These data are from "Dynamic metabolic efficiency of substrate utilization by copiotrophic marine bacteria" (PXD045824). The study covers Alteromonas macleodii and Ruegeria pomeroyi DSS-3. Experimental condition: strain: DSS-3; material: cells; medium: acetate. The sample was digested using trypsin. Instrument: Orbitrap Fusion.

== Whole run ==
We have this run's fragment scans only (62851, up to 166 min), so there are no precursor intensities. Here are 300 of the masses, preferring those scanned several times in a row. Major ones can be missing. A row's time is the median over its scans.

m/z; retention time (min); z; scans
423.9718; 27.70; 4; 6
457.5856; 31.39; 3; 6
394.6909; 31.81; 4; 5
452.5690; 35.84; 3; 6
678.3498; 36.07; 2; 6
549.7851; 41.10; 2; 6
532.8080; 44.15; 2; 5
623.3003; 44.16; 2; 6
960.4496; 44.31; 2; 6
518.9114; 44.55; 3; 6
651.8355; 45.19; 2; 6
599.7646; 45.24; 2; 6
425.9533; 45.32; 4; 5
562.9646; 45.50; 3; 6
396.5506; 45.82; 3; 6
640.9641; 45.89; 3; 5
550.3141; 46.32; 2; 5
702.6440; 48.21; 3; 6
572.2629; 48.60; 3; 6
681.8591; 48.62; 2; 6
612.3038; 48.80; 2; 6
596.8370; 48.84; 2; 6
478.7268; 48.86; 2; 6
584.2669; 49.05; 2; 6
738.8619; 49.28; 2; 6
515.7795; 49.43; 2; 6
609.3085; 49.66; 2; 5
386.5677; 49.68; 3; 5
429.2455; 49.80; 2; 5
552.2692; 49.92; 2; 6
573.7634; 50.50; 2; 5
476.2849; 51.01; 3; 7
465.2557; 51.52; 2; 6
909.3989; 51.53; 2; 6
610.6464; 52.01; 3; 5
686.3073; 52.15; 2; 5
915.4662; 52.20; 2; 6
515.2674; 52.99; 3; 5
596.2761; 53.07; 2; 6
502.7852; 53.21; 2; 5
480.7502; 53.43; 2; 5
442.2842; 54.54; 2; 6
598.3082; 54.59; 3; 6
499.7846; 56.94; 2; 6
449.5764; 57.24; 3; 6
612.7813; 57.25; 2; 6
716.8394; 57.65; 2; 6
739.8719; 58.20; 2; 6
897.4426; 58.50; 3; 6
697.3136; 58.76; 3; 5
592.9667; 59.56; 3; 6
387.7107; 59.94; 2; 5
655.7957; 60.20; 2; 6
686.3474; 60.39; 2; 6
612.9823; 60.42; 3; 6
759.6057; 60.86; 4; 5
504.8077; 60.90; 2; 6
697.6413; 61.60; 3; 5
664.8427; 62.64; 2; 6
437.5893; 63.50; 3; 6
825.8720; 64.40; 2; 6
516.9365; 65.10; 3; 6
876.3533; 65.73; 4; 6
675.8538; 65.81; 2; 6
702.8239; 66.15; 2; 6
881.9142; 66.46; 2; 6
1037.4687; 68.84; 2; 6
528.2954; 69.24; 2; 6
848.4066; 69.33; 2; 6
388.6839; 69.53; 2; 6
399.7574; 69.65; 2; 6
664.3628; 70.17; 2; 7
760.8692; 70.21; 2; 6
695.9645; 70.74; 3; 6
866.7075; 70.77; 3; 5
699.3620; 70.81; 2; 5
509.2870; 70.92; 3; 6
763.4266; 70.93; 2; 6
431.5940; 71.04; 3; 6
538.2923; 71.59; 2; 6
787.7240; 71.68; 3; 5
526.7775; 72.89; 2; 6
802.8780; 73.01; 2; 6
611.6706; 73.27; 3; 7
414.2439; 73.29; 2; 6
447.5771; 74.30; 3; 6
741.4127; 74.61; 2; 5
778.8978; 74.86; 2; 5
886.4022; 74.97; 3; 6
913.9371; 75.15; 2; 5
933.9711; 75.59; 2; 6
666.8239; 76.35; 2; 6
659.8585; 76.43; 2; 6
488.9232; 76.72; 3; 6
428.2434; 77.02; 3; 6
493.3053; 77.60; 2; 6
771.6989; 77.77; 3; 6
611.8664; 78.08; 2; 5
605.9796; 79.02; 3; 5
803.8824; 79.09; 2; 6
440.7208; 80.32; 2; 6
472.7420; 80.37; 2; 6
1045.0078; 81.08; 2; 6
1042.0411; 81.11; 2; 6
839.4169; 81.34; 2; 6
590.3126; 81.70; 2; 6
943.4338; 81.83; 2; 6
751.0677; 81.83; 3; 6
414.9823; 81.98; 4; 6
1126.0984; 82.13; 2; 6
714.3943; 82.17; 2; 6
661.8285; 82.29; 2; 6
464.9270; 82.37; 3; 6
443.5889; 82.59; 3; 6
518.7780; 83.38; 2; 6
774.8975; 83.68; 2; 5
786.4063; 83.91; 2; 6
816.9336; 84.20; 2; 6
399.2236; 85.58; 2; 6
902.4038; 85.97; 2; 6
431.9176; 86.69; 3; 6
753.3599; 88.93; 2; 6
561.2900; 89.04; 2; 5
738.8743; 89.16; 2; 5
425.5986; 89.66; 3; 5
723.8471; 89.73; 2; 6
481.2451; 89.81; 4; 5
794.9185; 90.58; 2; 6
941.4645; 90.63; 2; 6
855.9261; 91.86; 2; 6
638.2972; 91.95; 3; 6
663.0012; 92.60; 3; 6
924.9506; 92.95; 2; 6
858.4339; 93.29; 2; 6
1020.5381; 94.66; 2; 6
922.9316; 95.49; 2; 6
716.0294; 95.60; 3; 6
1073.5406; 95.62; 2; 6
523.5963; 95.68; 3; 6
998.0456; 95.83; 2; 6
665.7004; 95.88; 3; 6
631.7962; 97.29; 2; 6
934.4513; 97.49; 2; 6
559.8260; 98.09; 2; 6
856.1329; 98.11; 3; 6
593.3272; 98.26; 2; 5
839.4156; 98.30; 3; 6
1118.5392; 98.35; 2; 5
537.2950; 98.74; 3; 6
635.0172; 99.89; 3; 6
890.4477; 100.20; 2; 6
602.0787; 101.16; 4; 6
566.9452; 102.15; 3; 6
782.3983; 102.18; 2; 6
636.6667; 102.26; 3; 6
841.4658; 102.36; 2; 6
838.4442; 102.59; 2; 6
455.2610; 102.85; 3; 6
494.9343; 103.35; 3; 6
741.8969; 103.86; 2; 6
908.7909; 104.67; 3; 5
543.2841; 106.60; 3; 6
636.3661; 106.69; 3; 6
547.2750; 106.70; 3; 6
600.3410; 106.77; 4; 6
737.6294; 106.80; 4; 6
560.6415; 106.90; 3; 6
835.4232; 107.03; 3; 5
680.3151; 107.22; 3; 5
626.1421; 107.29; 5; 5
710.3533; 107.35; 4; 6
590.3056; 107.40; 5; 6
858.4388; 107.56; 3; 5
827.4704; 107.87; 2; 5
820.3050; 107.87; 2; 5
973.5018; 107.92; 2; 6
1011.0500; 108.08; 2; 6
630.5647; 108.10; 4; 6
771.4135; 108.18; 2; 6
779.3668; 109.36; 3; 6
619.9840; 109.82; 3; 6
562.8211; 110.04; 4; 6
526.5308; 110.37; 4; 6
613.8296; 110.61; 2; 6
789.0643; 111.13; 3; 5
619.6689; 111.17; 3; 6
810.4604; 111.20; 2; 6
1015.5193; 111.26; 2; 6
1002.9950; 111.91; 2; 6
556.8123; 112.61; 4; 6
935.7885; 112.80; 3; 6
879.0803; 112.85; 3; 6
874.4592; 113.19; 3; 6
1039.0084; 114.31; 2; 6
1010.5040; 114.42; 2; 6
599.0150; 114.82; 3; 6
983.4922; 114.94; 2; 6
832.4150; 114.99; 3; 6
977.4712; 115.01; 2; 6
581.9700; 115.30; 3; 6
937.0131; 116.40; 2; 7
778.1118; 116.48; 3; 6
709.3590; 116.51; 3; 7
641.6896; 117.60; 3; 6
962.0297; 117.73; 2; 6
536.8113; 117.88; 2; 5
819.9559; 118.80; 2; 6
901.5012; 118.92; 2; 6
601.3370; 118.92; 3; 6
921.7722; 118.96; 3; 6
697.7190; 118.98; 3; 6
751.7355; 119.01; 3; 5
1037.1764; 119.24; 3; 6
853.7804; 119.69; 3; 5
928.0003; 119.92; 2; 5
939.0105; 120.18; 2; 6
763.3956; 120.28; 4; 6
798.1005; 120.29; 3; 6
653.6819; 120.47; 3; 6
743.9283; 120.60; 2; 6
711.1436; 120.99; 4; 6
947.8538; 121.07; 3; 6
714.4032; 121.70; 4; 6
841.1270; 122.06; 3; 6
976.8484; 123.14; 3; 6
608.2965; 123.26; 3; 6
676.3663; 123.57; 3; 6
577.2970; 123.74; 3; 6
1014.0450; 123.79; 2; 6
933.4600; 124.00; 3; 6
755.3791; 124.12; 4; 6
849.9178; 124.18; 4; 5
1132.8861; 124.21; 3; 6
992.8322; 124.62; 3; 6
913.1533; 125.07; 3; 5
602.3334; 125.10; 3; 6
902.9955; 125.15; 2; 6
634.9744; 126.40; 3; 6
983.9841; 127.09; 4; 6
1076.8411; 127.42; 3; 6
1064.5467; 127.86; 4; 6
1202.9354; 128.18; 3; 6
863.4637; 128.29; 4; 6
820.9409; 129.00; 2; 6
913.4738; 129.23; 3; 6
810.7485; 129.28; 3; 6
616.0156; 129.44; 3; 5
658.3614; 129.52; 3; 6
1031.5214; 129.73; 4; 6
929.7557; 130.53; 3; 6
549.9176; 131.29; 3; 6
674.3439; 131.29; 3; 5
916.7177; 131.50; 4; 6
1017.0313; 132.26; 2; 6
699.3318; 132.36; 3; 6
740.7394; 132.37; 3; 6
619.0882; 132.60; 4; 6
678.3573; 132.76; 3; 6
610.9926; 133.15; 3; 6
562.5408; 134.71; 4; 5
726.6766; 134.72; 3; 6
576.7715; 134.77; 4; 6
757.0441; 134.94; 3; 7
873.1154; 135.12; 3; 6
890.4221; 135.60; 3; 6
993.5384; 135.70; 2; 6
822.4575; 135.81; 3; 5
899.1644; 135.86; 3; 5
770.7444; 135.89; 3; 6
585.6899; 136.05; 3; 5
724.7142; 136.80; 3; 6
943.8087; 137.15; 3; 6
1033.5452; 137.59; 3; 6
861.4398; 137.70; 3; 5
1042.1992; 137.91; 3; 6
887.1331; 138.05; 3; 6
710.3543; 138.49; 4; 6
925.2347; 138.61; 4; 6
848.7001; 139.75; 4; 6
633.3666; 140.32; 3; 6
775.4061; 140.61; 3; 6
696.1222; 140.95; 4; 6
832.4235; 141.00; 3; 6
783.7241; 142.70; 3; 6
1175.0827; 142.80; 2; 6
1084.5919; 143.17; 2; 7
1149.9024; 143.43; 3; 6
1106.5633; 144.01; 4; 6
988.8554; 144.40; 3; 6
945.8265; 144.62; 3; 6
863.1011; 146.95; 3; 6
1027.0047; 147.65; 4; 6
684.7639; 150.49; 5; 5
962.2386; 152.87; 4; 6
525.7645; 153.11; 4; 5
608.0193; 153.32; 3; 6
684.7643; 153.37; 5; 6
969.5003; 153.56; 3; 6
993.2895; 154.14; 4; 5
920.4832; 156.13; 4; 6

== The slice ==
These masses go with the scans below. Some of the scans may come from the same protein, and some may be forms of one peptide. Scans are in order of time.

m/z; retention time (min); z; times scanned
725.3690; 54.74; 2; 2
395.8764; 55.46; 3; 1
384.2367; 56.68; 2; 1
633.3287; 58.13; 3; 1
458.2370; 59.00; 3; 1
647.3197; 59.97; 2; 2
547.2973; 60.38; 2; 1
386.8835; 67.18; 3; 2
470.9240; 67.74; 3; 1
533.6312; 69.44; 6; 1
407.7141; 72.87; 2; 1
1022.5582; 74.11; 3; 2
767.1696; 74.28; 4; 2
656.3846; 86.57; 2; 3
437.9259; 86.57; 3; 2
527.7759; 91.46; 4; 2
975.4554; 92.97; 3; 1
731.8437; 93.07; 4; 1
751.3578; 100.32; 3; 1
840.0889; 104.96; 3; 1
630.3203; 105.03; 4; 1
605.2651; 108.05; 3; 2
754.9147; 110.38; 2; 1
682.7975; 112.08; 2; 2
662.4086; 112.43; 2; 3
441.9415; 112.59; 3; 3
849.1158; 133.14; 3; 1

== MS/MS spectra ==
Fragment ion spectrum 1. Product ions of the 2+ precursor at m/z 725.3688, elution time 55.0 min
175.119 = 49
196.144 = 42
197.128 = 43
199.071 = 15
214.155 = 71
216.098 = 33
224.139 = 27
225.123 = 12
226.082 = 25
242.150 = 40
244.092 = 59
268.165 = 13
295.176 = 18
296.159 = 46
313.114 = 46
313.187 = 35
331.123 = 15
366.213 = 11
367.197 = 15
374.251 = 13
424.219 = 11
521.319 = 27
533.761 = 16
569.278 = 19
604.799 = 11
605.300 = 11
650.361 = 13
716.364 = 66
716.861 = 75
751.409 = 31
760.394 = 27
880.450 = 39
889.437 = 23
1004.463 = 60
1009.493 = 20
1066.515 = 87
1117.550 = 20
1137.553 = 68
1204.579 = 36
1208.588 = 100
Assignments: 175.119 -> y1 +R, 374.251 -> y3 +AK, 521.319 -> y4 +F, 650.361 -> y5 +E, 751.409 -> y6 +T, 880.450 -> y7 +E, 1009.493 -> y8 +E, 1066.515 -> y9 +G, 533.761 -> y9++, 1137.553 -> y10 +A, 569.278 -> y10++, 1208.588 -> y11 +A, 604.799 -> y11++, 242.150 -> b2 +QL, 313.187 -> b3 +A, 224.139 -> b2-H2O, 225.123 -> b2-NH3, 295.176 -> b3-H2O, 296.159 -> b3-NH3, 366.213 -> b4-H2O, 367.197 -> b4-NH3, 424.219 -> b5-NH3, 214.155 -> a2, 716.364 -> prec-H2O++, 716.861 -> prec-NH3++, 605.300 -> y11++ iso1
Best match: QLAAGEETEFAKR (prob. 0.99)
Source protein: NADH:ubiquinone oxidoreductase 41 kD complex I subunit (nuoE, Q5LPR9)
Probably co-isolated: NESIDESNAELAR/2 at m/z 724.34, with 244.092 -> b2, 331.123 -> b3, 760.394 -> y7, 889.437 -> y8, 1004.463 -> y9, 1117.550 -> y10, 1204.579 -> y11

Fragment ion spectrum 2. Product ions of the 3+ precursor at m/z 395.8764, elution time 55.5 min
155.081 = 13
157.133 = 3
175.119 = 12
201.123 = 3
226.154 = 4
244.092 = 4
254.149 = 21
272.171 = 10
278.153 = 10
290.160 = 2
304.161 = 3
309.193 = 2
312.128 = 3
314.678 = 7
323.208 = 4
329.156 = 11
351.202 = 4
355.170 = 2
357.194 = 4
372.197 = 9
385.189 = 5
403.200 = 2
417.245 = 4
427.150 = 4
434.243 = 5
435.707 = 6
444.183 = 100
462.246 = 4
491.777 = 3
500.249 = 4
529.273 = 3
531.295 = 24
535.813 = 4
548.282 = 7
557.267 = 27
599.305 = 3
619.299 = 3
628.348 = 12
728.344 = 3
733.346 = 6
Assignments: -
Best match: no reliable match
Several fragments fit a peptide of similar m/z: RGDDLPPGVMK/3 at m/z 395.54, with 278.153 -> y2, 329.156 -> b3, 434.243 -> y4, 444.183 -> b4, 531.295 -> y5, 557.267 -> b5, 628.348 -> y6

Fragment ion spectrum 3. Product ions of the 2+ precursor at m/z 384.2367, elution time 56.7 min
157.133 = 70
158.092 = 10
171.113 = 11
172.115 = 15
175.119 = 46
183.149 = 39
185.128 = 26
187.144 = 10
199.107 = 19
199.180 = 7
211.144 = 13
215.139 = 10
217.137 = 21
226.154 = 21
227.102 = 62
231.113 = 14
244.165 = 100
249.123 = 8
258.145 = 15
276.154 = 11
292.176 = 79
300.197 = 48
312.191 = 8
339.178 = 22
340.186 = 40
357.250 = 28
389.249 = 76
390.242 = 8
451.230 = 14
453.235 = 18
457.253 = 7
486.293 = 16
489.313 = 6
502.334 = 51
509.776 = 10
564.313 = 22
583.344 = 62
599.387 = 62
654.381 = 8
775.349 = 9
Assignments: 244.165 -> y2 +PK, 357.250 -> y3 +L, 486.293 -> y4 +E, 583.344 -> y5 +P, 292.176 -> y5++, 654.381 -> y6 +A, 185.128 -> b2 +LA, 226.154 -> y2-H2O, 157.133 -> a2, 340.186 -> int. PEL
Best match: LAPELPK (prob. 0.99)
Source protein: Tryptophan synthase beta chain (trpB, Q5LV94)

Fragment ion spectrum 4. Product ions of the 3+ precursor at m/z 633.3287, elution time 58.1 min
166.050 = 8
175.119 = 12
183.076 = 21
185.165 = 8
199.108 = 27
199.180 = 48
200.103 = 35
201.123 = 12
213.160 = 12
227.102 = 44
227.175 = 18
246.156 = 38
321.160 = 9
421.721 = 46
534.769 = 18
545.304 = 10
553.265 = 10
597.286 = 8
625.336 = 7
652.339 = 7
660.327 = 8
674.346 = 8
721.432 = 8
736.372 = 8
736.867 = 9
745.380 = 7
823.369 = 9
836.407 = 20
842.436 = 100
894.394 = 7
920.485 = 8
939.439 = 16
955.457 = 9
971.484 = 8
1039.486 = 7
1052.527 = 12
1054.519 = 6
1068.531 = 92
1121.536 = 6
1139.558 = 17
Assignments: 321.160 -> y3 +CAK, 920.485 -> y10, 736.372 -> y16++, 836.407 -> y18++ +AE, 227.175 -> b2 +II, 201.123 -> y2-NH3, 199.180 -> a2, 736.867 -> y16++ iso1
Best match: IIAETGAGQHGVATATVCAK (prob. 0.60); alternatively something else (prob. 0.40)
Source protein: Tryptophan synthase beta chain (trpB, Q5LV94), if the peptide is right

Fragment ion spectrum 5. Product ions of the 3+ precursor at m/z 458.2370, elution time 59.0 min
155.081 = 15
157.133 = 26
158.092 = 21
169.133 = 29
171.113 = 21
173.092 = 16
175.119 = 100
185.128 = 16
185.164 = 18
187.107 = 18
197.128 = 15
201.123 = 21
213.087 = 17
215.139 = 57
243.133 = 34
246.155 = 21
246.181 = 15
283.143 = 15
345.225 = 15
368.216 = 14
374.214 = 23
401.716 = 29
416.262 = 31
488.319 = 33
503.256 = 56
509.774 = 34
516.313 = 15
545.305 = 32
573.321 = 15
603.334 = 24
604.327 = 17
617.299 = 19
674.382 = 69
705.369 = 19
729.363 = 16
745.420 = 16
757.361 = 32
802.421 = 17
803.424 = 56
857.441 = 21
Assignments: 175.119 -> y1 +R, 246.155 -> y2 +A, 374.214 -> y3 +Q, 503.256 -> y4 +E, 802.421 -> y6 +WI, 401.716 -> y6++, 243.133 -> b2 +IE, 757.361 -> b6, 158.092 -> y1-NH3, 215.139 -> a2, 729.363 -> a6
Best match: IERDGWIEQAR (prob. 0.99)
Source protein: NADH:ubiquinone oxidoreductase 41 kD complex I subunit (nuoE, Q5LPR9)

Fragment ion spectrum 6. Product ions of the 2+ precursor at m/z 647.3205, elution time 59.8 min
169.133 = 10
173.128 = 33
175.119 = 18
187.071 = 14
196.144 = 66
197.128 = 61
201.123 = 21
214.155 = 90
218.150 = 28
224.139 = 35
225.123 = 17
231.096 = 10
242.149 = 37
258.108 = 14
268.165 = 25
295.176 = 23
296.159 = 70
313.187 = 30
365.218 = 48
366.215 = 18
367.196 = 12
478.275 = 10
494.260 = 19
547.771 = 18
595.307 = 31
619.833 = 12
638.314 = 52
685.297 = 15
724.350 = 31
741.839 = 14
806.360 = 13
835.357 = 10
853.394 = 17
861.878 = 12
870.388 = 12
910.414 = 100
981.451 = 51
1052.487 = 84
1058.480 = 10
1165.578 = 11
Against scan 1, the neutral mass is about 156.10 Da lighter. Shared peaks include scan 1's b2 and b3. Shifted by that mass: scan 1's y3 to 218.150 (y2 here), y4 to 365.218 (y3 here), y5 to 494.260 (y4 here), y6 to 595.307 (y5 here), y7 to 724.350 (y6 here).
Assignments: 218.150 -> y2 +AK, 365.218 -> y3 +F, 494.260 -> y4 +E, 595.307 -> y5 +T, 724.350 -> y6 +E, 853.394 -> y7 +E, 910.414 -> y8 +G, 981.451 -> y9 +A, 1052.487 -> y10 +A, 1165.578 -> y11 +L, 242.149 -> b2 +QL, 313.187 -> b3 +A, 201.123 -> y2-NH3, 224.139 -> b2-H2O, 225.123 -> b2-NH3, 295.176 -> b3-H2O, 296.159 -> b3-NH3, 366.215 -> b4-H2O, 367.196 -> b4-NH3, 1058.480 -> b10-H2O, 214.155 -> a2, 638.314 -> prec-H2O++, 187.071 -> int. GE, 231.096 -> int. ET, 258.108 -> int. AGE
Best match: QLAAGEETEFAK (prob. 0.99)
Source protein: NADH:ubiquinone oxidoreductase 41 kD complex I subunit (nuoE, Q5LPR9)

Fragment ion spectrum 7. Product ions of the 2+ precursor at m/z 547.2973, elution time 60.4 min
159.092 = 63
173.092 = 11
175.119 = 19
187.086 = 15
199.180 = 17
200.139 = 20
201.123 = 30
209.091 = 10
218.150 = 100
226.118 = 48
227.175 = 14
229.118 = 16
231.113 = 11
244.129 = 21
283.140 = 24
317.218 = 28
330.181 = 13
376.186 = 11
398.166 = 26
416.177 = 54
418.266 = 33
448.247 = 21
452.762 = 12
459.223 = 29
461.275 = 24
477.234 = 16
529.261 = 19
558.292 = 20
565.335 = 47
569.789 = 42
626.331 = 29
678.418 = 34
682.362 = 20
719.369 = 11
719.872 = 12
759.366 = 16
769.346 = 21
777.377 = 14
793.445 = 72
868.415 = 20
Assignments: 218.150 -> y2 +AK, 317.218 -> y3 +V, 418.266 -> y4 +T, 565.335 -> y5 +F, 678.418 -> y6 +I, 793.445 -> y7 +D, 461.275 -> y8++ +K, 416.177 -> b4, 529.261 -> b5 +I, 777.377 -> b7 +FT, 200.139 -> y2-H2O, 201.123 -> y2-NH3, 452.762 -> y8-NH3++, 283.140 -> b3-H2O, 398.166 -> b4-H2O, 759.366 -> b7-H2O, 229.118 -> int. DI, 244.129 -> int. DK, 376.186 -> int. DIF, 477.234 -> int. DIFT
Best match: GDKDIFTVAK (prob. 0.99)
Source protein: Tryptophan synthase beta chain (trpB, Q5LV94)

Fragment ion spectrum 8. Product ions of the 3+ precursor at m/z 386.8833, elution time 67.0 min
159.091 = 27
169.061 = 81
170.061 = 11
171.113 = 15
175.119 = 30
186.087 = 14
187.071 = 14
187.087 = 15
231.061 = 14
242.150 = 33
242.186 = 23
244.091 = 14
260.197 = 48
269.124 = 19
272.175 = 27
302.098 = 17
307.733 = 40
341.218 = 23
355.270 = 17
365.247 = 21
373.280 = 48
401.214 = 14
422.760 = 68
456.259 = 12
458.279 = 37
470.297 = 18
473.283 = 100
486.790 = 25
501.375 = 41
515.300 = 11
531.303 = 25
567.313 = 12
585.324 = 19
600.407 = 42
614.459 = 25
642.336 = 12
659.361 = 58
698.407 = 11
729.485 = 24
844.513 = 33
Assignments: 260.197 -> y2 +LK, 373.280 -> y3 +L, 501.375 -> y4 +K, 614.459 -> y5 +L, 307.733 -> y5++, 729.485 -> y6 +D, 365.247 -> y6++, 844.513 -> y7 +D, 422.760 -> y7++, 458.279 -> y8++ +A, 486.790 -> y9++ +G, 515.300 -> y10++ +G, 187.071 -> b2 +EG, 244.091 -> b3 +G, 242.186 -> y2-H2O, 355.270 -> y3-H2O, 169.061 -> b2-H2O, 186.087 -> int. GGA, 231.061 -> int. DD, 302.098 -> int. ADD, 470.297 -> int. DLKL
Best match: EGGADDLKLLK (prob. 0.99)
Source protein: NADH:ubiquinone oxidoreductase 41 kD complex I subunit (nuoE, Q5LPR9)

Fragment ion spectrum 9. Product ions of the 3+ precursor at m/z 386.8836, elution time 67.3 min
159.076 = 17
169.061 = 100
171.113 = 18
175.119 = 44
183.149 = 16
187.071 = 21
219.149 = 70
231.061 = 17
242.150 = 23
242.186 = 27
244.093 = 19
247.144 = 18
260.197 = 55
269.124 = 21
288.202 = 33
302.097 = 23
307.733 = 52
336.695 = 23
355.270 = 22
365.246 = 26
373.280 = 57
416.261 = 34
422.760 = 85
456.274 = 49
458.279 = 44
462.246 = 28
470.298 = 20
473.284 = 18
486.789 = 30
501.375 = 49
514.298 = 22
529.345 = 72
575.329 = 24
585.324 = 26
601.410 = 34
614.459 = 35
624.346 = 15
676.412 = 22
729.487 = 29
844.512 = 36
Same precursor as scan 8 and at about the same time. Recurring here: scan 8's y5, y5++, y6, y6++, y7, y7++, y8++ and y9++.
Assignments: 260.197 -> y2 +LK, 373.280 -> y3 +L, 501.375 -> y4 +K, 614.459 -> y5 +L, 307.733 -> y5++, 729.487 -> y6 +D, 365.246 -> y6++, 844.512 -> y7 +D, 422.760 -> y7++, 458.279 -> y8++ +A, 486.789 -> y9++ +G, 187.071 -> b2 +EG, 244.093 -> b3 +G, 242.186 -> y2-H2O, 355.270 -> y3-H2O, 169.061 -> b2-H2O, 159.076 -> a2, 231.061 -> int. DD, 302.097 -> int. ADD, 470.298 -> int. DLKL
Best match: EGGADDLKLLK (prob. 0.99)
Source protein: NADH:ubiquinone oxidoreductase 41 kD complex I subunit (nuoE, Q5LPR9)

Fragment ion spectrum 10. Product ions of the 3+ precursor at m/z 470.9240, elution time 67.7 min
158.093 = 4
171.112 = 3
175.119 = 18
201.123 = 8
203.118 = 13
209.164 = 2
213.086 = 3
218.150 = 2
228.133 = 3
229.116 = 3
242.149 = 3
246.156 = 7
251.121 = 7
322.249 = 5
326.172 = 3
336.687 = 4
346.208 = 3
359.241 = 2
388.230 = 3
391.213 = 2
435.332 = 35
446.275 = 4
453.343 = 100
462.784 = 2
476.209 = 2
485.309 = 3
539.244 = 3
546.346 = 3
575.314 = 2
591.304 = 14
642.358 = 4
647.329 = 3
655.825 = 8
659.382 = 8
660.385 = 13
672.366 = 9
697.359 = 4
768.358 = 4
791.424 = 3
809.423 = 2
Assignments: 175.119 -> y1 +R, 446.275 -> y4 +TGL, 575.314 -> y5 +E, 672.366 -> y6 +P, 336.687 -> y6++, 809.423 -> y7 +H, 158.093 -> y1-NH3
Best match: KPDLFHPETGLR with an M+1 precursor (prob. 0.80); alternatively something else (prob. 0.20)
Source protein: Rhodanese domain-containing protein (SPO1522, Q5LT92), if the peptide is right

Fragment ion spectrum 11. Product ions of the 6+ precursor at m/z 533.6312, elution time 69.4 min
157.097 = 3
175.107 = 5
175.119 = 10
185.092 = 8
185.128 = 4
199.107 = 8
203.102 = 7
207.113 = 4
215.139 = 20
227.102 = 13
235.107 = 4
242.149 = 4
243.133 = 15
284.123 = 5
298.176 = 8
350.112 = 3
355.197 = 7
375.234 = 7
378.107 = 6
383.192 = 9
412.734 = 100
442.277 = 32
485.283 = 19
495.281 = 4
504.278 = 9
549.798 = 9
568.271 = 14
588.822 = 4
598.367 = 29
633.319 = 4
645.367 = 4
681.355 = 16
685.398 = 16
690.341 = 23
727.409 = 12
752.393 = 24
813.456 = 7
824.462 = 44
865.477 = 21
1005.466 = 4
Assignments: -
Best match: unassigned

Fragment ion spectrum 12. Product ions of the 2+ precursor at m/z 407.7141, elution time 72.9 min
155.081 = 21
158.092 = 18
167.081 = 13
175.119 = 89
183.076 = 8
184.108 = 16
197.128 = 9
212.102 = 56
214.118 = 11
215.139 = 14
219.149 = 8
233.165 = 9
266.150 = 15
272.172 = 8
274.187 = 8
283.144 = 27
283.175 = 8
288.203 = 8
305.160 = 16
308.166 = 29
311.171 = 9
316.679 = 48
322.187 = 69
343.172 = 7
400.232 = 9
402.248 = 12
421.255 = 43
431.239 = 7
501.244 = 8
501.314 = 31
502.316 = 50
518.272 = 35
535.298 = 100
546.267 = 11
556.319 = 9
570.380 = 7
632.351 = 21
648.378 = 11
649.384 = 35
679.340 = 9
Assignments: 175.119 -> y1 +R, 322.187 -> y2 +F, 421.255 -> y3 +V, 535.298 -> y4 +N, 632.351 -> y5 +P, 316.679 -> y5++, 183.076 -> b2 +[Gln->pyro-Glu]-QA, 158.092 -> y1-NH3, 305.160 -> y2-NH3, 518.272 -> y4-NH3, 308.166 -> y5-NH3++, 155.081 -> a2, 184.108 -> int. PN-CO, 212.102 -> int. PN, 214.118 -> int. NV, 311.171 -> int. PNV
Best match: [Gln->pyro-Glu]-QAPNVFR (prob. 0.99)
Source protein: Tryptophan synthase beta chain (trpB, Q5LV94)

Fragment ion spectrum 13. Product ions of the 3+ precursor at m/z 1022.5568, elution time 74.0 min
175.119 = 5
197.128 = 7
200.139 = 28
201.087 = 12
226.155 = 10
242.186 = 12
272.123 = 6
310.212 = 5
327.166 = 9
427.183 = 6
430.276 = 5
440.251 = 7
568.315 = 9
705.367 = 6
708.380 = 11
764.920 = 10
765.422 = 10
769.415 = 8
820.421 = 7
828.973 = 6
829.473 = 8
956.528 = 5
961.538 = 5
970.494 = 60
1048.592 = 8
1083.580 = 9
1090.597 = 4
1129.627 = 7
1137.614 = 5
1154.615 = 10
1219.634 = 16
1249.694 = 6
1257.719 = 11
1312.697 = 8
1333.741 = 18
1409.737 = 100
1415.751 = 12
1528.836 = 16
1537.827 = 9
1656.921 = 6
Assignments: 175.119 -> y1 +R, 430.276 -> y4 +LAA, 970.494 -> y9, 1083.580 -> y10 +L, 1154.615 -> y11 +A, 1312.697 -> y13 +SA, 1409.737 -> y14 +P, 705.367 -> y14++, 1537.827 -> y15 +K, 769.415 -> y15++, 1249.694 -> y24++, 1333.741 -> y26++ +PA, 201.087 -> b2 +AE, 272.123 -> b3 +A, 568.315 -> b6 +KPA, 1090.597 -> b11, 1219.634 -> b12 +E, 1415.751 -> b14 +PV, 708.380 -> b14++, 1528.836 -> b15 +L, 764.920 -> b15++, 1656.921 -> b16 +K, 828.973 -> b16++, 956.528 -> b19++ +PSA, 1048.592 -> b21++ +AL, 197.128 -> int. PV, 200.139 -> int. AK, 226.155 -> int. KP, 242.186 -> int. LK, 310.212 -> int. PVL, 327.166 -> int. PSAA, 427.183 -> int. PEAE, 440.251 -> int. PSAAL, 765.422 -> b15++ iso1, 829.473 -> b16++ iso1
Best match: AEAKPAPKPEAEPVLKPSAALPGQEELAAR (prob. 0.99)
Source protein: NADH:ubiquinone oxidoreductase 41 kD complex I subunit (nuoE, Q5LPR9)

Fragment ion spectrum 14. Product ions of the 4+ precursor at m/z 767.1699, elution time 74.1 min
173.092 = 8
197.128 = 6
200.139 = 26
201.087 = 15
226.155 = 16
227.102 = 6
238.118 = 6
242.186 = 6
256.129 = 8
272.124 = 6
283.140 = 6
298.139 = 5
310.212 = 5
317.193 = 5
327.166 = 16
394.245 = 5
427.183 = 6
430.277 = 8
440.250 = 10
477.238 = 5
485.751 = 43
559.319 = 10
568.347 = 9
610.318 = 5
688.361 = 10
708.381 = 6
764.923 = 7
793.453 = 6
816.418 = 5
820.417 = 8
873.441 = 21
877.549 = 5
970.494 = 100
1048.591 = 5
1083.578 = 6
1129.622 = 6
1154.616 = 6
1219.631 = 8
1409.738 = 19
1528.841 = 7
The same neutral mass as scan 13, in a different charge state and at about the same time. The peaks in common include that scan's b15, b15++, b21++, y4, y9, y10, y11 and y14.
Assignments: 317.193 -> y3 +AAR, 430.277 -> y4 +L, 559.319 -> y5 +E, 688.361 -> y6 +E, 816.418 -> y7 +Q, 873.441 -> y8 +G, 970.494 -> y9 +P, 485.751 -> y9++, 1083.578 -> y10 +L, 1154.616 -> y11 +A, 1409.738 -> y14 +PSA, 201.087 -> b2 +AE, 272.124 -> b3 +A, 793.453 -> b8, 1219.631 -> b12, 610.318 -> b12++, 708.381 -> b14++ +PV, 1528.841 -> b15 +L, 764.923 -> b15++, 1048.591 -> b21++, 477.238 -> y9-NH3++, 173.092 -> a2, 197.128 -> int. PV, 200.139 -> int. AK, 226.155 -> int. KP, 227.102 -> int. PE, 238.118 -> int. PSA-H2O, 242.186 -> int. LK, 256.129 -> int. PSA, 283.140 -> int. PGQ, 298.139 -> int. PEA, 310.212 -> int. PVL, 327.166 -> int. PSAA, 394.245 -> int. KPAP, 427.183 -> int. PEAE, 440.250 -> int. PSAAL
Best match: AEAKPAPKPEAEPVLKPSAALPGQEELAAR (prob. 0.99)
Source protein: NADH:ubiquinone oxidoreductase 41 kD complex I subunit (nuoE, Q5LPR9)

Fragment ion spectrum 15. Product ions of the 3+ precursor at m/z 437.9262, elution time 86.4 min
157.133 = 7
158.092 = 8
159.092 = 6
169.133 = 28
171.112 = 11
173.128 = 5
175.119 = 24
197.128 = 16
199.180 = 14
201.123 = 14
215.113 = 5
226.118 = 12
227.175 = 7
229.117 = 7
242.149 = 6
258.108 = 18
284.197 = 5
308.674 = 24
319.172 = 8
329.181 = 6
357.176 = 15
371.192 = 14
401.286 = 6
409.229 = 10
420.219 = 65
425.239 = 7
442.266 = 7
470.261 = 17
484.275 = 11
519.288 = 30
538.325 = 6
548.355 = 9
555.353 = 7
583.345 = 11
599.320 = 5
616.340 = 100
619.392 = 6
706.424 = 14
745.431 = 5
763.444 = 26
Assignments: 175.119 -> y1 +R, 319.172 -> y3 +SG, 420.219 -> y4 +T, 519.288 -> y5 +V, 616.340 -> y6 +P, 308.674 -> y6++, 227.175 -> b2 +LL, 284.197 -> b3 +G, 484.275 -> b5 +AE, 583.345 -> b6 +V, 158.092 -> y1-NH3, 215.113 -> y2-NH3, 599.320 -> y6-NH3, 470.261 -> y9-H2O++, 199.180 -> a2, 555.353 -> a6, 169.133 -> int. PV-CO, 171.112 -> int. LG, 173.128 -> int. VT-CO, 197.128 -> int. PV, 201.123 -> int. VT, 229.117 -> int. EV, 242.149 -> int. LGA, 258.108 -> int. GAE, 357.176 -> int. GAEV, 371.192 -> int. LGAE
Best match: LLGAEVIPVTSGR (prob. 0.99)
Source protein: Tryptophan synthase beta chain (trpB, Q5LV94)

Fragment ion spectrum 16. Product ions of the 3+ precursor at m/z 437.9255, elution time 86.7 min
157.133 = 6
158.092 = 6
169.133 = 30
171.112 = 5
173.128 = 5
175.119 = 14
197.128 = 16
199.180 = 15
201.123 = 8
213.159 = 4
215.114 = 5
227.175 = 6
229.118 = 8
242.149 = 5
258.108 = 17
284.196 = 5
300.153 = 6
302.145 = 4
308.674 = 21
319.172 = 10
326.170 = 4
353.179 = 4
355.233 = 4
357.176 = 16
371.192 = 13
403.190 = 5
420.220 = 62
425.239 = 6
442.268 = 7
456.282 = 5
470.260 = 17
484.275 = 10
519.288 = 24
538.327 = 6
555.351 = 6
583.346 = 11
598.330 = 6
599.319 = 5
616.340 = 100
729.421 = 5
Same precursor as scan 15 and at about the same time. Shared peaks include scan 15's b5, b6, y1, y3, y4, y5, y6 and y6++.
Assignments: 175.119 -> y1 +R, 319.172 -> y3 +SG, 420.220 -> y4 +T, 519.288 -> y5 +V, 616.340 -> y6 +P, 308.674 -> y6++, 729.421 -> y7 +I, 227.175 -> b2 +LL, 284.196 -> b3 +G, 355.233 -> b4 +A, 484.275 -> b5 +E, 583.346 -> b6 +V, 158.092 -> y1-NH3, 215.114 -> y2-NH3, 302.145 -> y3-NH3, 403.190 -> y4-NH3, 598.330 -> y6-H2O, 599.319 -> y6-NH3, 470.260 -> y9-H2O++, 199.180 -> a2, 456.282 -> a5, 555.351 -> a6, 169.133 -> int. PV-CO, 171.112 -> int. LG, 173.128 -> int. VT-CO, 197.128 -> int. PV, 201.123 -> int. VT, 213.159 -> int. VI, 229.118 -> int. EV, 242.149 -> int. LGA, 258.108 -> int. GAE, 300.153 -> int. AEV, 357.176 -> int. GAEV, 371.192 -> int. LGAE
Best match: LLGAEVIPVTSGR (prob. 0.99)
Source protein: Tryptophan synthase beta chain (trpB, Q5LV94)

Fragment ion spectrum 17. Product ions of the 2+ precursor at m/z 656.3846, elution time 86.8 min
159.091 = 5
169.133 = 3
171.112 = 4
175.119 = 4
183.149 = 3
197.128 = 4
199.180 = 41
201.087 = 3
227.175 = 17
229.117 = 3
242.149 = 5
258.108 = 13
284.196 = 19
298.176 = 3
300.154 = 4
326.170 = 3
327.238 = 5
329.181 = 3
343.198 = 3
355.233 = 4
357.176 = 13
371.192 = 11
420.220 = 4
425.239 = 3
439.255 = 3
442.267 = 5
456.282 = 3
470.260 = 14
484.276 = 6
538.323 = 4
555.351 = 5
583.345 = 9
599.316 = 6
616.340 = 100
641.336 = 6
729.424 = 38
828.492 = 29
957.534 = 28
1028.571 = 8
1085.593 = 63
Same neutral mass as scan 16, in a different charge state and at about the same time. Shared peaks include that scan's b3, b4, b5, b6, y1, y4, y6 and y7.
Assignments: 175.119 -> y1 +R, 420.220 -> y4 +TSG, 616.340 -> y6 +PV, 729.424 -> y7 +I, 828.492 -> y8 +V, 957.534 -> y9 +E, 1028.571 -> y10 +A, 1085.593 -> y11 +G, 227.175 -> b2 +LL, 284.196 -> b3 +G, 355.233 -> b4 +A, 484.276 -> b5 +E, 583.345 -> b6 +V, 599.316 -> y6-NH3, 199.180 -> a2, 327.238 -> a4, 456.282 -> a5, 555.351 -> a6, 169.133 -> int. PV-CO, 171.112 -> int. LG, 197.128 -> int. PV, 201.087 -> int. AE, 229.117 -> int. EV, 242.149 -> int. LGA, 258.108 -> int. GAE, 298.176 -> int. PVT, 300.154 -> int. AEV, 357.176 -> int. GAEV, 371.192 -> int. LGAE, 439.255 -> int. EVIP
Best match: LLGAEVIPVTSGR (prob. 0.99)
Source protein: Tryptophan synthase beta chain (trpB, Q5LV94)

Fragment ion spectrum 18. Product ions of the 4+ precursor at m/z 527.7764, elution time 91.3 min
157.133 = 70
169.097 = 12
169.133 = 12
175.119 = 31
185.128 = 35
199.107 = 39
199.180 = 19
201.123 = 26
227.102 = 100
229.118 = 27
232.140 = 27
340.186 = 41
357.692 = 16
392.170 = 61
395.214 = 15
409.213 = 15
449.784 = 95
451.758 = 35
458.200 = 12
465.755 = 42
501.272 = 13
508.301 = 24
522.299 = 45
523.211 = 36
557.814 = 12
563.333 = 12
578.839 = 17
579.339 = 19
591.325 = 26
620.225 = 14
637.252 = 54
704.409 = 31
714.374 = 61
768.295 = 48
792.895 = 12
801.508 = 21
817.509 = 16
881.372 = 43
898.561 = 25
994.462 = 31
Assignments: 175.119 -> y1 +R, 232.140 -> y2 +G, 392.170 -> y3 +C[Carbamidomethyl], 523.211 -> y4 +M, 637.252 -> y5 +N, 768.295 -> y6 +M, 881.372 -> y7 +I, 994.462 -> y8 +I, 792.895 -> y13++, 185.128 -> b2 +LA, 501.272 -> b9++, 557.814 -> b10++ +I, 620.225 -> y5-NH3, 157.133 -> a2, 340.186 -> int. PEL, 591.325 -> int. PKDHI, 704.409 -> int. PKDHII
Best match: LAPELPKDHIIIMNMC[Carbamidomethyl]GR (prob. 0.99)
Source protein: Tryptophan synthase beta chain (trpB, Q5LV94)

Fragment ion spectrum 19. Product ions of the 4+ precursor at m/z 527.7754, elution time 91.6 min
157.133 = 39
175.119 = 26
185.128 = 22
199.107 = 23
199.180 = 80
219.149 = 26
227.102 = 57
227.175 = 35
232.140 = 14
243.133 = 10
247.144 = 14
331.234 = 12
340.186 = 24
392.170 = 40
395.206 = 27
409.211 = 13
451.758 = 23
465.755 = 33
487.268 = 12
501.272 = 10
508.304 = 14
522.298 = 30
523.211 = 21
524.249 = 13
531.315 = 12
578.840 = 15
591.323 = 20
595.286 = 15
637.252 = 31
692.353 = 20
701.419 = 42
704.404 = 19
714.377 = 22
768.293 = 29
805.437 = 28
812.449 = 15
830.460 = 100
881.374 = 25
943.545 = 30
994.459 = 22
Same precursor as scan 18 and at about the same time. The peaks in common include scan 18's y1, y2, y3, y4, y5, y6, y7 and y8.
Assignments: 175.119 -> y1 +R, 232.140 -> y2 +G, 392.170 -> y3 +C[Carbamidomethyl], 523.211 -> y4 +M, 637.252 -> y5 +N, 768.293 -> y6 +M, 881.374 -> y7 +I, 994.459 -> y8 +I, 185.128 -> b2 +LA, 501.272 -> b9++, 157.133 -> a2, 340.186 -> int. PEL, 591.323 -> int. PKDHI, 704.404 -> int. PKDHII
Best match: LAPELPKDHIIIMNMC[Carbamidomethyl]GR (prob. 0.99)
Source protein: Tryptophan synthase beta chain (trpB, Q5LV94)

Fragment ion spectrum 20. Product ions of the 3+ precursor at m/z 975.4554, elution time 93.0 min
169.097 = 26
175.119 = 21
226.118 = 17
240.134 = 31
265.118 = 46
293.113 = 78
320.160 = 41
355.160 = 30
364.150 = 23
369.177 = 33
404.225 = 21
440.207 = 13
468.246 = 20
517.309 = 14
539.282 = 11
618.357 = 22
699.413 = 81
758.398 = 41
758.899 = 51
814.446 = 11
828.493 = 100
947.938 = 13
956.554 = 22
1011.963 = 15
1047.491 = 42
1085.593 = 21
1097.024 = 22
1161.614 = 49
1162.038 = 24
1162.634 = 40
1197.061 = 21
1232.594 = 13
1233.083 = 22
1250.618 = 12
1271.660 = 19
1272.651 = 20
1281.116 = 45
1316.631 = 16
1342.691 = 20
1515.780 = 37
Assignments: 175.119 -> y1 +R, 404.225 -> y4 +SAA, 517.309 -> y5 +L, 618.357 -> y6 +T, 828.493 -> y8 +PL, 956.554 -> y9 +Q, 1085.593 -> y10 +E, 1271.660 -> y12 +GE, 1342.691 -> y13 +A, 947.938 -> y19++, 1011.963 -> y20++ +Q, 1047.491 -> y21++ +A, 1097.024 -> y22++ +V, 1197.061 -> y24++ +AE, 1281.116 -> y26++ +PA, 1316.631 -> y27++ +A, 293.113 -> b2 +YE, 364.150 -> b3 +A, 265.118 -> a2, 169.097 -> int. AP, 226.118 -> int. QP, 240.134 -> int. APA, 355.160 -> int. EQP, 369.177 -> int. EAPA, 468.246 -> int. EQPL, 539.282 -> int. PAAEVA
Best match: YEAPAAEVAQADATGDAGEEQPLTLSAAR + a sodium ion in place of a proton (+21.982 Da) (site open) (prob. 0.90)
Source protein: NADH:ubiquinone oxidoreductase 41 kD complex I subunit (nuoE, Q5LPR9)

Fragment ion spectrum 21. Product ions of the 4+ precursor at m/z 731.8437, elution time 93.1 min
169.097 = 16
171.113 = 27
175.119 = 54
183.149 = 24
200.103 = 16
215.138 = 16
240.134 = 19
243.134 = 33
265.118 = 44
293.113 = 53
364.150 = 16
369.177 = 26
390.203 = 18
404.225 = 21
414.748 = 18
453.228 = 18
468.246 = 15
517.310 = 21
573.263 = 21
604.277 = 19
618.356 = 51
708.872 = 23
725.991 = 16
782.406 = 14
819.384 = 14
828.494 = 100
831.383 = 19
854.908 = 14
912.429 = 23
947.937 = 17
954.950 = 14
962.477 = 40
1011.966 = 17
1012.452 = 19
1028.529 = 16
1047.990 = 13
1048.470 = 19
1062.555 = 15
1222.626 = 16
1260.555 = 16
Assignments: 175.119 -> y1 +R, 404.225 -> y4 +SAA, 517.310 -> y5 +L, 618.356 -> y6 +T, 828.494 -> y8 +PL, 414.748 -> y8++, 819.384 -> y16++, 854.908 -> y17++ +A, 912.429 -> y18++ +D, 947.937 -> y19++ +A, 1011.966 -> y20++ +Q, 293.113 -> b2 +YE, 364.150 -> b3 +A, 831.383 -> b8, 265.118 -> a2, 169.097 -> int. AP, 171.113 -> int. VA, 200.103 -> int. AQ, 215.138 -> int. LT, 240.134 -> int. APA, 369.177 -> int. EAPA, 468.246 -> int. EQPL
Best match: YEAPAAEVAQADATGDAGEEQPLTLSAAR, carrying a sodium ion in place of a proton (+21.982 Da) at an undetermined site (prob. 0.40); alternatively something else (prob. 0.60)
Source protein: NADH:ubiquinone oxidoreductase 41 kD complex I subunit (nuoE, Q5LPR9), if the peptide is right

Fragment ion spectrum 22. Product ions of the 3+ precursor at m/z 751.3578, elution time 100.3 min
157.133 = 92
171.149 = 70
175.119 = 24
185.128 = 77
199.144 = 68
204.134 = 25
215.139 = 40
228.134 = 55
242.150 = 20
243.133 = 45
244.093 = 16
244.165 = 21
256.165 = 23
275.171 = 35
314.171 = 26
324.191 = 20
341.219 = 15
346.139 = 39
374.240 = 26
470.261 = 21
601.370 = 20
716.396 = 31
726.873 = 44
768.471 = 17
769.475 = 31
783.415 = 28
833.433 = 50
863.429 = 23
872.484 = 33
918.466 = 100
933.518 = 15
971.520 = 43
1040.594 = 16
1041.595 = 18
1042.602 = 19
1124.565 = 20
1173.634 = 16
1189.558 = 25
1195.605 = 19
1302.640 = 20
Assignments: 175.119 -> y1 +R, 833.433 -> y7, 1124.565 -> y10 +GPH, 1195.605 -> y11 +A, 726.873 -> y14++ +GTV, 783.415 -> y15++ +I, 863.429 -> y16++ +C[Carbamidomethyl], 346.139 -> b3-H2O
Best match: DTFYC[Carbamidomethyl]IGTVAGPHPYPAMVR (prob. 0.90)
Source protein: Tryptophan synthase beta chain (trpB, Q5LV94)
Probably co-isolated: AIEAPLRQIAENAGVDGAVVAGK/3 at m/z 750.41, with 185.128 -> b2, 204.134 -> y2, 275.171 -> y3, 314.171 -> b3, 374.240 -> y4, 601.370 -> y7, 716.396 -> y8, 872.484 -> y10

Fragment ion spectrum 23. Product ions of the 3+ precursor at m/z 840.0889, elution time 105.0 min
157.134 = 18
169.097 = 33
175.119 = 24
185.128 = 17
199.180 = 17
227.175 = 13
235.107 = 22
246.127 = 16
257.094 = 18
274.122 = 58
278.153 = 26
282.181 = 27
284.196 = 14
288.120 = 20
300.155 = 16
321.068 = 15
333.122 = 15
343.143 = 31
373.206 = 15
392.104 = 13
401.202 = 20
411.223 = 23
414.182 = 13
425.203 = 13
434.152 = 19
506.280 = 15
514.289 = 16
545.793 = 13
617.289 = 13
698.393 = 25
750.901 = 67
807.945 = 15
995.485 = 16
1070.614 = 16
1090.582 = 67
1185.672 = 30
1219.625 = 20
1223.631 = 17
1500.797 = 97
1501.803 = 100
Assignments: 278.153 -> y2 +MK, 1090.582 -> y10, 545.793 -> y10++, 1219.625 -> y11 +E, 1500.797 -> y14 +PAL, 750.901 -> y14++, 274.122 -> b2 +LC[Carbamidomethyl], 434.152 -> b3 +C[Carbamidomethyl], 246.127 -> a2, 157.134 -> int. AL-CO, 169.097 -> int. PA, 185.128 -> int. AL, 199.180 -> int. II-CO, 227.175 -> int. II, 282.181 -> int. IPA, 284.196 -> int. GII, 288.120 -> int. TEG, 300.155 -> int. EGI, 321.068 -> int. C[Carbamidomethyl]C[Carbamidomethyl], 333.122 -> int. C[Carbamidomethyl]AT, 392.104 -> int. C[Carbamidomethyl]C[Carbamidomethyl]A, 401.202 -> int. TEGI, 411.223 -> int. PALE, 1501.803 -> y14 iso1
Best match: LC[Carbamidomethyl]C[Carbamidomethyl]ATEGIIPALEPSHALAHVMK (prob. 0.90)
Source protein: Tryptophan synthase beta chain (trpB, Q5LV94)

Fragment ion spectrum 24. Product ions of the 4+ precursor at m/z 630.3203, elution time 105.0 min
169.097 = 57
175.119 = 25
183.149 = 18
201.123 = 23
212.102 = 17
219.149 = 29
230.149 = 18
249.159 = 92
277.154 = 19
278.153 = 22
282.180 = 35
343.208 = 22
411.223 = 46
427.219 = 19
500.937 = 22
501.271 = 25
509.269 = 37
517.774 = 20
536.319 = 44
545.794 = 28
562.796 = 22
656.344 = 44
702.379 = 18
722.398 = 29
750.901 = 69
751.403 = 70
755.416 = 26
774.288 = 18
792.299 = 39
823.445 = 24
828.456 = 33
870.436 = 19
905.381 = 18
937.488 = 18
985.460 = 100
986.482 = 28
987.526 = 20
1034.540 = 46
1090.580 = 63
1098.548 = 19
The same neutral mass as scan 23, at another charge and at about the same time. The peaks in common include scan 23's y2, y10, y10++ and y14++.
Assignments: 278.153 -> y2 +MK, 1090.580 -> y10, 545.794 -> y10++, 702.379 -> y13++ +ALE, 750.901 -> y14++ +P, 500.937 -> y14+++, 792.299 -> b7, 905.381 -> b8 +I, 1034.540 -> y20-NH3++, 774.288 -> b7-H2O, 282.180 -> int. IPA, 411.223 -> int. PALE, 427.219 -> int. LEPS, 501.271 -> y14+++ iso1, 751.403 -> y14++ iso1
Best match: LC[Carbamidomethyl]C[Carbamidomethyl]ATEGIIPALEPSHALAHVMK (prob. 0.90)
Source protein: Tryptophan synthase beta chain (trpB, Q5LV94)

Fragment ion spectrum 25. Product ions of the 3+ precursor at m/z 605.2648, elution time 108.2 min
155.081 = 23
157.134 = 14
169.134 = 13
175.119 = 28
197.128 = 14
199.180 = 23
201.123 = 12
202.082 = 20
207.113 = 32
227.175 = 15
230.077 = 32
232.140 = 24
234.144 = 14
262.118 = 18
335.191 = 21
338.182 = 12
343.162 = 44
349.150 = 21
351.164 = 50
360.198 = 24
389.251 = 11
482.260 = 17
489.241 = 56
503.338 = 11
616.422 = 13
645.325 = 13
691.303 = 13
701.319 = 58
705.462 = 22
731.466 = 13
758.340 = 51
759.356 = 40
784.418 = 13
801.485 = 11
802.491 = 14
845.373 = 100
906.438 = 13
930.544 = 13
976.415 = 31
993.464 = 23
Assignments: 175.119 -> y1 +R, 232.140 -> y2 +G, 360.198 -> y3 +Q, 489.241 -> y4 +E, 701.319 -> y6 +PD, 351.164 -> y6++, 758.340 -> y7 +G, 845.373 -> y8 +S, 976.415 -> y9 +M, 230.077 -> b2 +ND, 343.162 -> b3 +L, 691.303 -> b6 +FNS, 202.082 -> a2, 155.081 -> int. GP, 262.118 -> int. FN, 349.150 -> int. FNS
Best match: NDLFNSFMSGPDEQGR (prob. 0.99)
Source protein: Tryptophan synthase beta chain (trpB, Q5LV94)

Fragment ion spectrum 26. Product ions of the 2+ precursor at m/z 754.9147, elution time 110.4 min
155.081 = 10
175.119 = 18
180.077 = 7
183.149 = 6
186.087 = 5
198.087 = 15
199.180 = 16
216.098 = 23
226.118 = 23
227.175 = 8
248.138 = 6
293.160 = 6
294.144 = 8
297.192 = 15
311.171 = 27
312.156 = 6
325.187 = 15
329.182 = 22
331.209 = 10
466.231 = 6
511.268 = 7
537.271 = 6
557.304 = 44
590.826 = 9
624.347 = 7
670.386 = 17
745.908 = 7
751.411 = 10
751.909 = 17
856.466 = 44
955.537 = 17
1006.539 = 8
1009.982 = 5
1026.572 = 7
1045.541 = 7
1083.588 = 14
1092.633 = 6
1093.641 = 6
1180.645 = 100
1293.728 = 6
Assignments: 175.119 -> y1 +R, 331.209 -> y3 +VG, 557.304 -> y5 +PE, 670.386 -> y6 +L, 856.466 -> y7 +W, 955.537 -> y8 +V, 1026.572 -> y9 +A, 1083.588 -> y10 +G, 1180.645 -> y11 +P, 590.826 -> y11++, 1293.728 -> y12 +L, 216.098 -> b2 +QS, 329.182 -> b3 +L, 198.087 -> b2-H2O, 311.171 -> b3-H2O, 312.156 -> b3-NH3, 466.231 -> b5-NH3, 537.271 -> b6-NH3, 745.908 -> prec-H2O++, 155.081 -> int. PG, 226.118 -> int. PGA, 325.187 -> int. PGAV, 511.268 -> int. PGAVW, 624.347 -> int. PGAVWL
Best match: QSLPGAVWLPEVGR (prob. 0.99)
Source protein: Rhodanese domain-containing protein (SPO1522, Q5LT92)

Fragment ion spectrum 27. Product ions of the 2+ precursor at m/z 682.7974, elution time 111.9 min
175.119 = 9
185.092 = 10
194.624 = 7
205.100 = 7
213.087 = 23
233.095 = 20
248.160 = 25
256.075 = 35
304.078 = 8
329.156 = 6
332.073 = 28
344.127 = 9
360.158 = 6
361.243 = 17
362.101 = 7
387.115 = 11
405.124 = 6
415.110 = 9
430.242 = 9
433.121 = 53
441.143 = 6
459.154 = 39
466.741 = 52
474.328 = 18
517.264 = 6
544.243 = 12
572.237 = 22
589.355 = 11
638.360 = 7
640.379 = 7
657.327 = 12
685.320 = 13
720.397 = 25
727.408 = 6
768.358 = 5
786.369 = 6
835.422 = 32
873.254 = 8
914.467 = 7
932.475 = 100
Assignments: -
Best match: no peptide assigned

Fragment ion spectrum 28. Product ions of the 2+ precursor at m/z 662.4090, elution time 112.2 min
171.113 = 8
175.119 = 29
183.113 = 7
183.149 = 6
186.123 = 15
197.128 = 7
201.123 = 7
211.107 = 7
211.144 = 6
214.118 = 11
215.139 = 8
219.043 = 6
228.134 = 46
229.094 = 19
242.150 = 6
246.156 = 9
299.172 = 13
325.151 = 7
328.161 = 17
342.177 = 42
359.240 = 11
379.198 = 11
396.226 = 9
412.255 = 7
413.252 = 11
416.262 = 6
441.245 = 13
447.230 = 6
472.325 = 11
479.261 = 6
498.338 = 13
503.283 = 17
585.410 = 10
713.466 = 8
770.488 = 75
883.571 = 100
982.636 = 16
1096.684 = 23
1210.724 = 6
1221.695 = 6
Assignments: 175.119 -> y1 +R, 246.156 -> y2 +A, 359.240 -> y3 +L, 472.325 -> y4 +I, 585.410 -> y5 +I, 713.466 -> y6 +Q, 770.488 -> y7 +G, 883.571 -> y8 +L, 982.636 -> y9 +V, 1096.684 -> y10 +N, 1210.724 -> y11 +N, 228.134 -> b2 +IN, 342.177 -> b3 +N, 441.245 -> b4 +V, 211.107 -> b2-NH3, 325.151 -> b3-NH3, 413.252 -> a4, 171.113 -> int. LG, 186.123 -> int. NV-CO, 214.118 -> int. NV, 229.094 -> int. NN, 242.150 -> int. QI, 299.172 -> int. LGQ, 328.161 -> int. NNV, 412.255 -> int. LGQI
Best match: INNVLGQIILAR (prob. 0.99)
Source protein: Tryptophan synthase beta chain (trpB, Q5LV94)

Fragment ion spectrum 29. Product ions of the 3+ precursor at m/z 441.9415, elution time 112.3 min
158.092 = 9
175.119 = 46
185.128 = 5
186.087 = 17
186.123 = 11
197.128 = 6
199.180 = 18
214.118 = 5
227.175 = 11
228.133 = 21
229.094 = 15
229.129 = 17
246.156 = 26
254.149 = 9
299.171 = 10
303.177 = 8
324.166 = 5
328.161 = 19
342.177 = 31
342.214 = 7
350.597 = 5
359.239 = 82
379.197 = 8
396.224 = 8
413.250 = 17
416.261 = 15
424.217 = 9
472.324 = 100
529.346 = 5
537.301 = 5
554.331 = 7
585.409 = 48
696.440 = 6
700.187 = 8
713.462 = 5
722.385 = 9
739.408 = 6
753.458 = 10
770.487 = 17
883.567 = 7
Same neutral mass as scan 28, at another charge and at about the same time. Recurring here: scan 28's y1, y2, y3, y4, y5, y6, y7 and y8.
Assignments: 175.119 -> y1 +R, 246.156 -> y2 +A, 359.239 -> y3 +L, 472.324 -> y4 +I, 585.409 -> y5 +I, 713.462 -> y6 +Q, 770.487 -> y7 +G, 883.567 -> y8 +L, 228.133 -> b2 +IN, 342.177 -> b3 +N, 554.331 -> b5 +VL, 739.408 -> b7 +GQ, 158.092 -> y1-NH3, 229.129 -> y2-NH3, 342.214 -> y3-NH3, 696.440 -> y6-NH3, 753.458 -> y7-NH3, 324.166 -> b3-H2O, 424.217 -> b4-NH3, 537.301 -> b5-NH3, 722.385 -> b7-NH3, 185.128 -> int. LA, 186.087 -> int. GQ, 186.123 -> int. NV-CO, 199.180 -> int. II-CO, 214.118 -> int. NV, 227.175 -> int. II, 229.094 -> int. NN, 299.171 -> int. LGQ, 328.161 -> int. NNV
Best match: INNVLGQIILAR (prob. 0.99)
Source protein: Tryptophan synthase beta chain (trpB, Q5LV94)

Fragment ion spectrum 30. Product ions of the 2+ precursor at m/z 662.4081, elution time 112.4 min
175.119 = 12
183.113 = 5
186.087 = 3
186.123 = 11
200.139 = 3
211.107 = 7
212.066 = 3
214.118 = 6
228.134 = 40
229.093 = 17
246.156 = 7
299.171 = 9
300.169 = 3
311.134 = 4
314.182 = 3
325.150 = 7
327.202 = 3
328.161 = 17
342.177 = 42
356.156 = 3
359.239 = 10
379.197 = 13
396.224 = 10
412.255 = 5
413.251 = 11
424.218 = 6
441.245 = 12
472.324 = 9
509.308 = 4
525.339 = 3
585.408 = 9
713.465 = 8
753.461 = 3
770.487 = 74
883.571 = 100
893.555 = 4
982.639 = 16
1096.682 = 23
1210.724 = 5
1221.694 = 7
Same neutral mass as scan 29, in a different charge state and at about the same time. Shared peaks include scan 29's y1, y2, y3, y4, y5, y6, y7 and y8.
Assignments: 175.119 -> y1 +R, 246.156 -> y2 +A, 359.239 -> y3 +L, 472.324 -> y4 +I, 585.408 -> y5 +I, 713.465 -> y6 +Q, 770.487 -> y7 +G, 883.571 -> y8 +L, 982.639 -> y9 +V, 1096.682 -> y10 +N, 1210.724 -> y11 +N, 228.134 -> b2 +IN, 342.177 -> b3 +N, 441.245 -> b4 +V, 753.461 -> y7-NH3, 211.107 -> b2-NH3, 325.150 -> b3-NH3, 424.218 -> b4-NH3, 200.139 -> a2, 314.182 -> a3, 413.251 -> a4, 186.087 -> int. GQ, 186.123 -> int. NV-CO, 214.118 -> int. NV, 229.093 -> int. NN, 299.171 -> int. LGQ, 327.202 -> int. NVL, 328.161 -> int. NNV, 412.255 -> int. LGQI
Best match: INNVLGQIILAR (prob. 0.99)
Source protein: Tryptophan synthase beta chain (trpB, Q5LV94)

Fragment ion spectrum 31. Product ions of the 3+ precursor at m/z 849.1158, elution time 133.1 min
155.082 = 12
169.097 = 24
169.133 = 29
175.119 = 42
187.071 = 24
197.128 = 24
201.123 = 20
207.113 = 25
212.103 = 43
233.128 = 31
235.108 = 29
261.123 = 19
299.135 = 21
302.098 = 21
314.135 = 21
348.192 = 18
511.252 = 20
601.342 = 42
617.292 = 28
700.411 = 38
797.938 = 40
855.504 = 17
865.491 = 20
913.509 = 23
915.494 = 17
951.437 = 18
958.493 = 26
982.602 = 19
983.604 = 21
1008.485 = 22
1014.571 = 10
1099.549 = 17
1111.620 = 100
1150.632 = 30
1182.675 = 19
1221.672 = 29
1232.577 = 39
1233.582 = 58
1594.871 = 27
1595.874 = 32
Assignments: -
Best match: no confident match

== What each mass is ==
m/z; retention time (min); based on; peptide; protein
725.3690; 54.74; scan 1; QLAAGEETEFAKR; nuoE
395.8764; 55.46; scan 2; unlabelled; -
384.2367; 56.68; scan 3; LAPELPK; trpB
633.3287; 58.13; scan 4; IIAETGAGQHGVATATVCAK (uncertain); trpB, if the peptide is right
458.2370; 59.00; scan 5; IERDGWIEQAR; nuoE
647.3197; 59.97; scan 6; QLAAGEETEFAK; nuoE
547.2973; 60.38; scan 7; GDKDIFTVAK; trpB
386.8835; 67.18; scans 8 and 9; EGGADDLKLLK; nuoE
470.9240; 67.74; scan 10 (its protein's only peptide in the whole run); KPDLFHPETGLR with an M+1 precursor (uncertain); Rhodanese domain-containing protein (Q5LT92), if the peptide is right (rests on one peptide)
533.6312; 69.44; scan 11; unlabelled; -
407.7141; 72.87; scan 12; [Gln->pyro-Glu]-QAPNVFR; trpB
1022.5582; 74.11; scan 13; AEAKPAPKPEAEPVLKPSAALPGQEELAAR; nuoE
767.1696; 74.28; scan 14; AEAKPAPKPEAEPVLKPSAALPGQEELAAR; nuoE
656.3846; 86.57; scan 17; LLGAEVIPVTSGR; trpB
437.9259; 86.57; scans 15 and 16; LLGAEVIPVTSGR; trpB
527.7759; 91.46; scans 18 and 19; LAPELPKDHIIIMNMC[Carbamidomethyl]GR; trpB
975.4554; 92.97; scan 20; YEAPAAEVAQADATGDAGEEQPLTLSAAR, carrying a sodium ion in place of a proton (+21.982 Da) at an undetermined site; nuoE
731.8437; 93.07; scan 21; YEAPAAEVAQADATGDAGEEQPLTLSAAR with a sodium ion in place of a proton (+21.982 Da) (unlocalised) (only a guess); nuoE, if the peptide is right
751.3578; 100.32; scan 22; DTFYC[Carbamidomethyl]IGTVAGPHPYPAMVR; trpB
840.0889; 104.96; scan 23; LC[Carbamidomethyl]C[Carbamidomethyl]ATEGIIPALEPSHALAHVMK; trpB
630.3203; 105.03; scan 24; LC[Carbamidomethyl]C[Carbamidomethyl]ATEGIIPALEPSHALAHVMK; trpB
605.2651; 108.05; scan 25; NDLFNSFMSGPDEQGR; trpB
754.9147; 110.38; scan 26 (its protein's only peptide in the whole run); QSLPGAVWLPEVGR; Rhodanese domain-containing protein (Q5LT92) (rests on one peptide)
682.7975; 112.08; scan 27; unlabelled; -
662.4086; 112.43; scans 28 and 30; INNVLGQIILAR; trpB
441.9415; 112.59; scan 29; INNVLGQIILAR; trpB
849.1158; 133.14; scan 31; unlabelled; -

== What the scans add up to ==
- Scans 1, 5, 6, 8, 9, 13, 14 and 20: 6 peptides of NADH:ubiquinone oxidoreductase 41 kD complex I subunit (nuoE, Q5LPR9). These scans cover residues 266-295, 301-340 and 382-405 of its 414 residues. Scan 21 may belong here too.
- Scans 3, 7, 12, 15, 16, 17, 18, 19, 22, 23, 24, 25, 28, 29 and 30: 9 peptides of Tryptophan synthase beta chain (trpB, Q5LV94). These scans cover residues 3-18, 99-110, 153-159, 162-174, 194-213 and 350-400 of its 416 residues. Scan 4 may belong here too.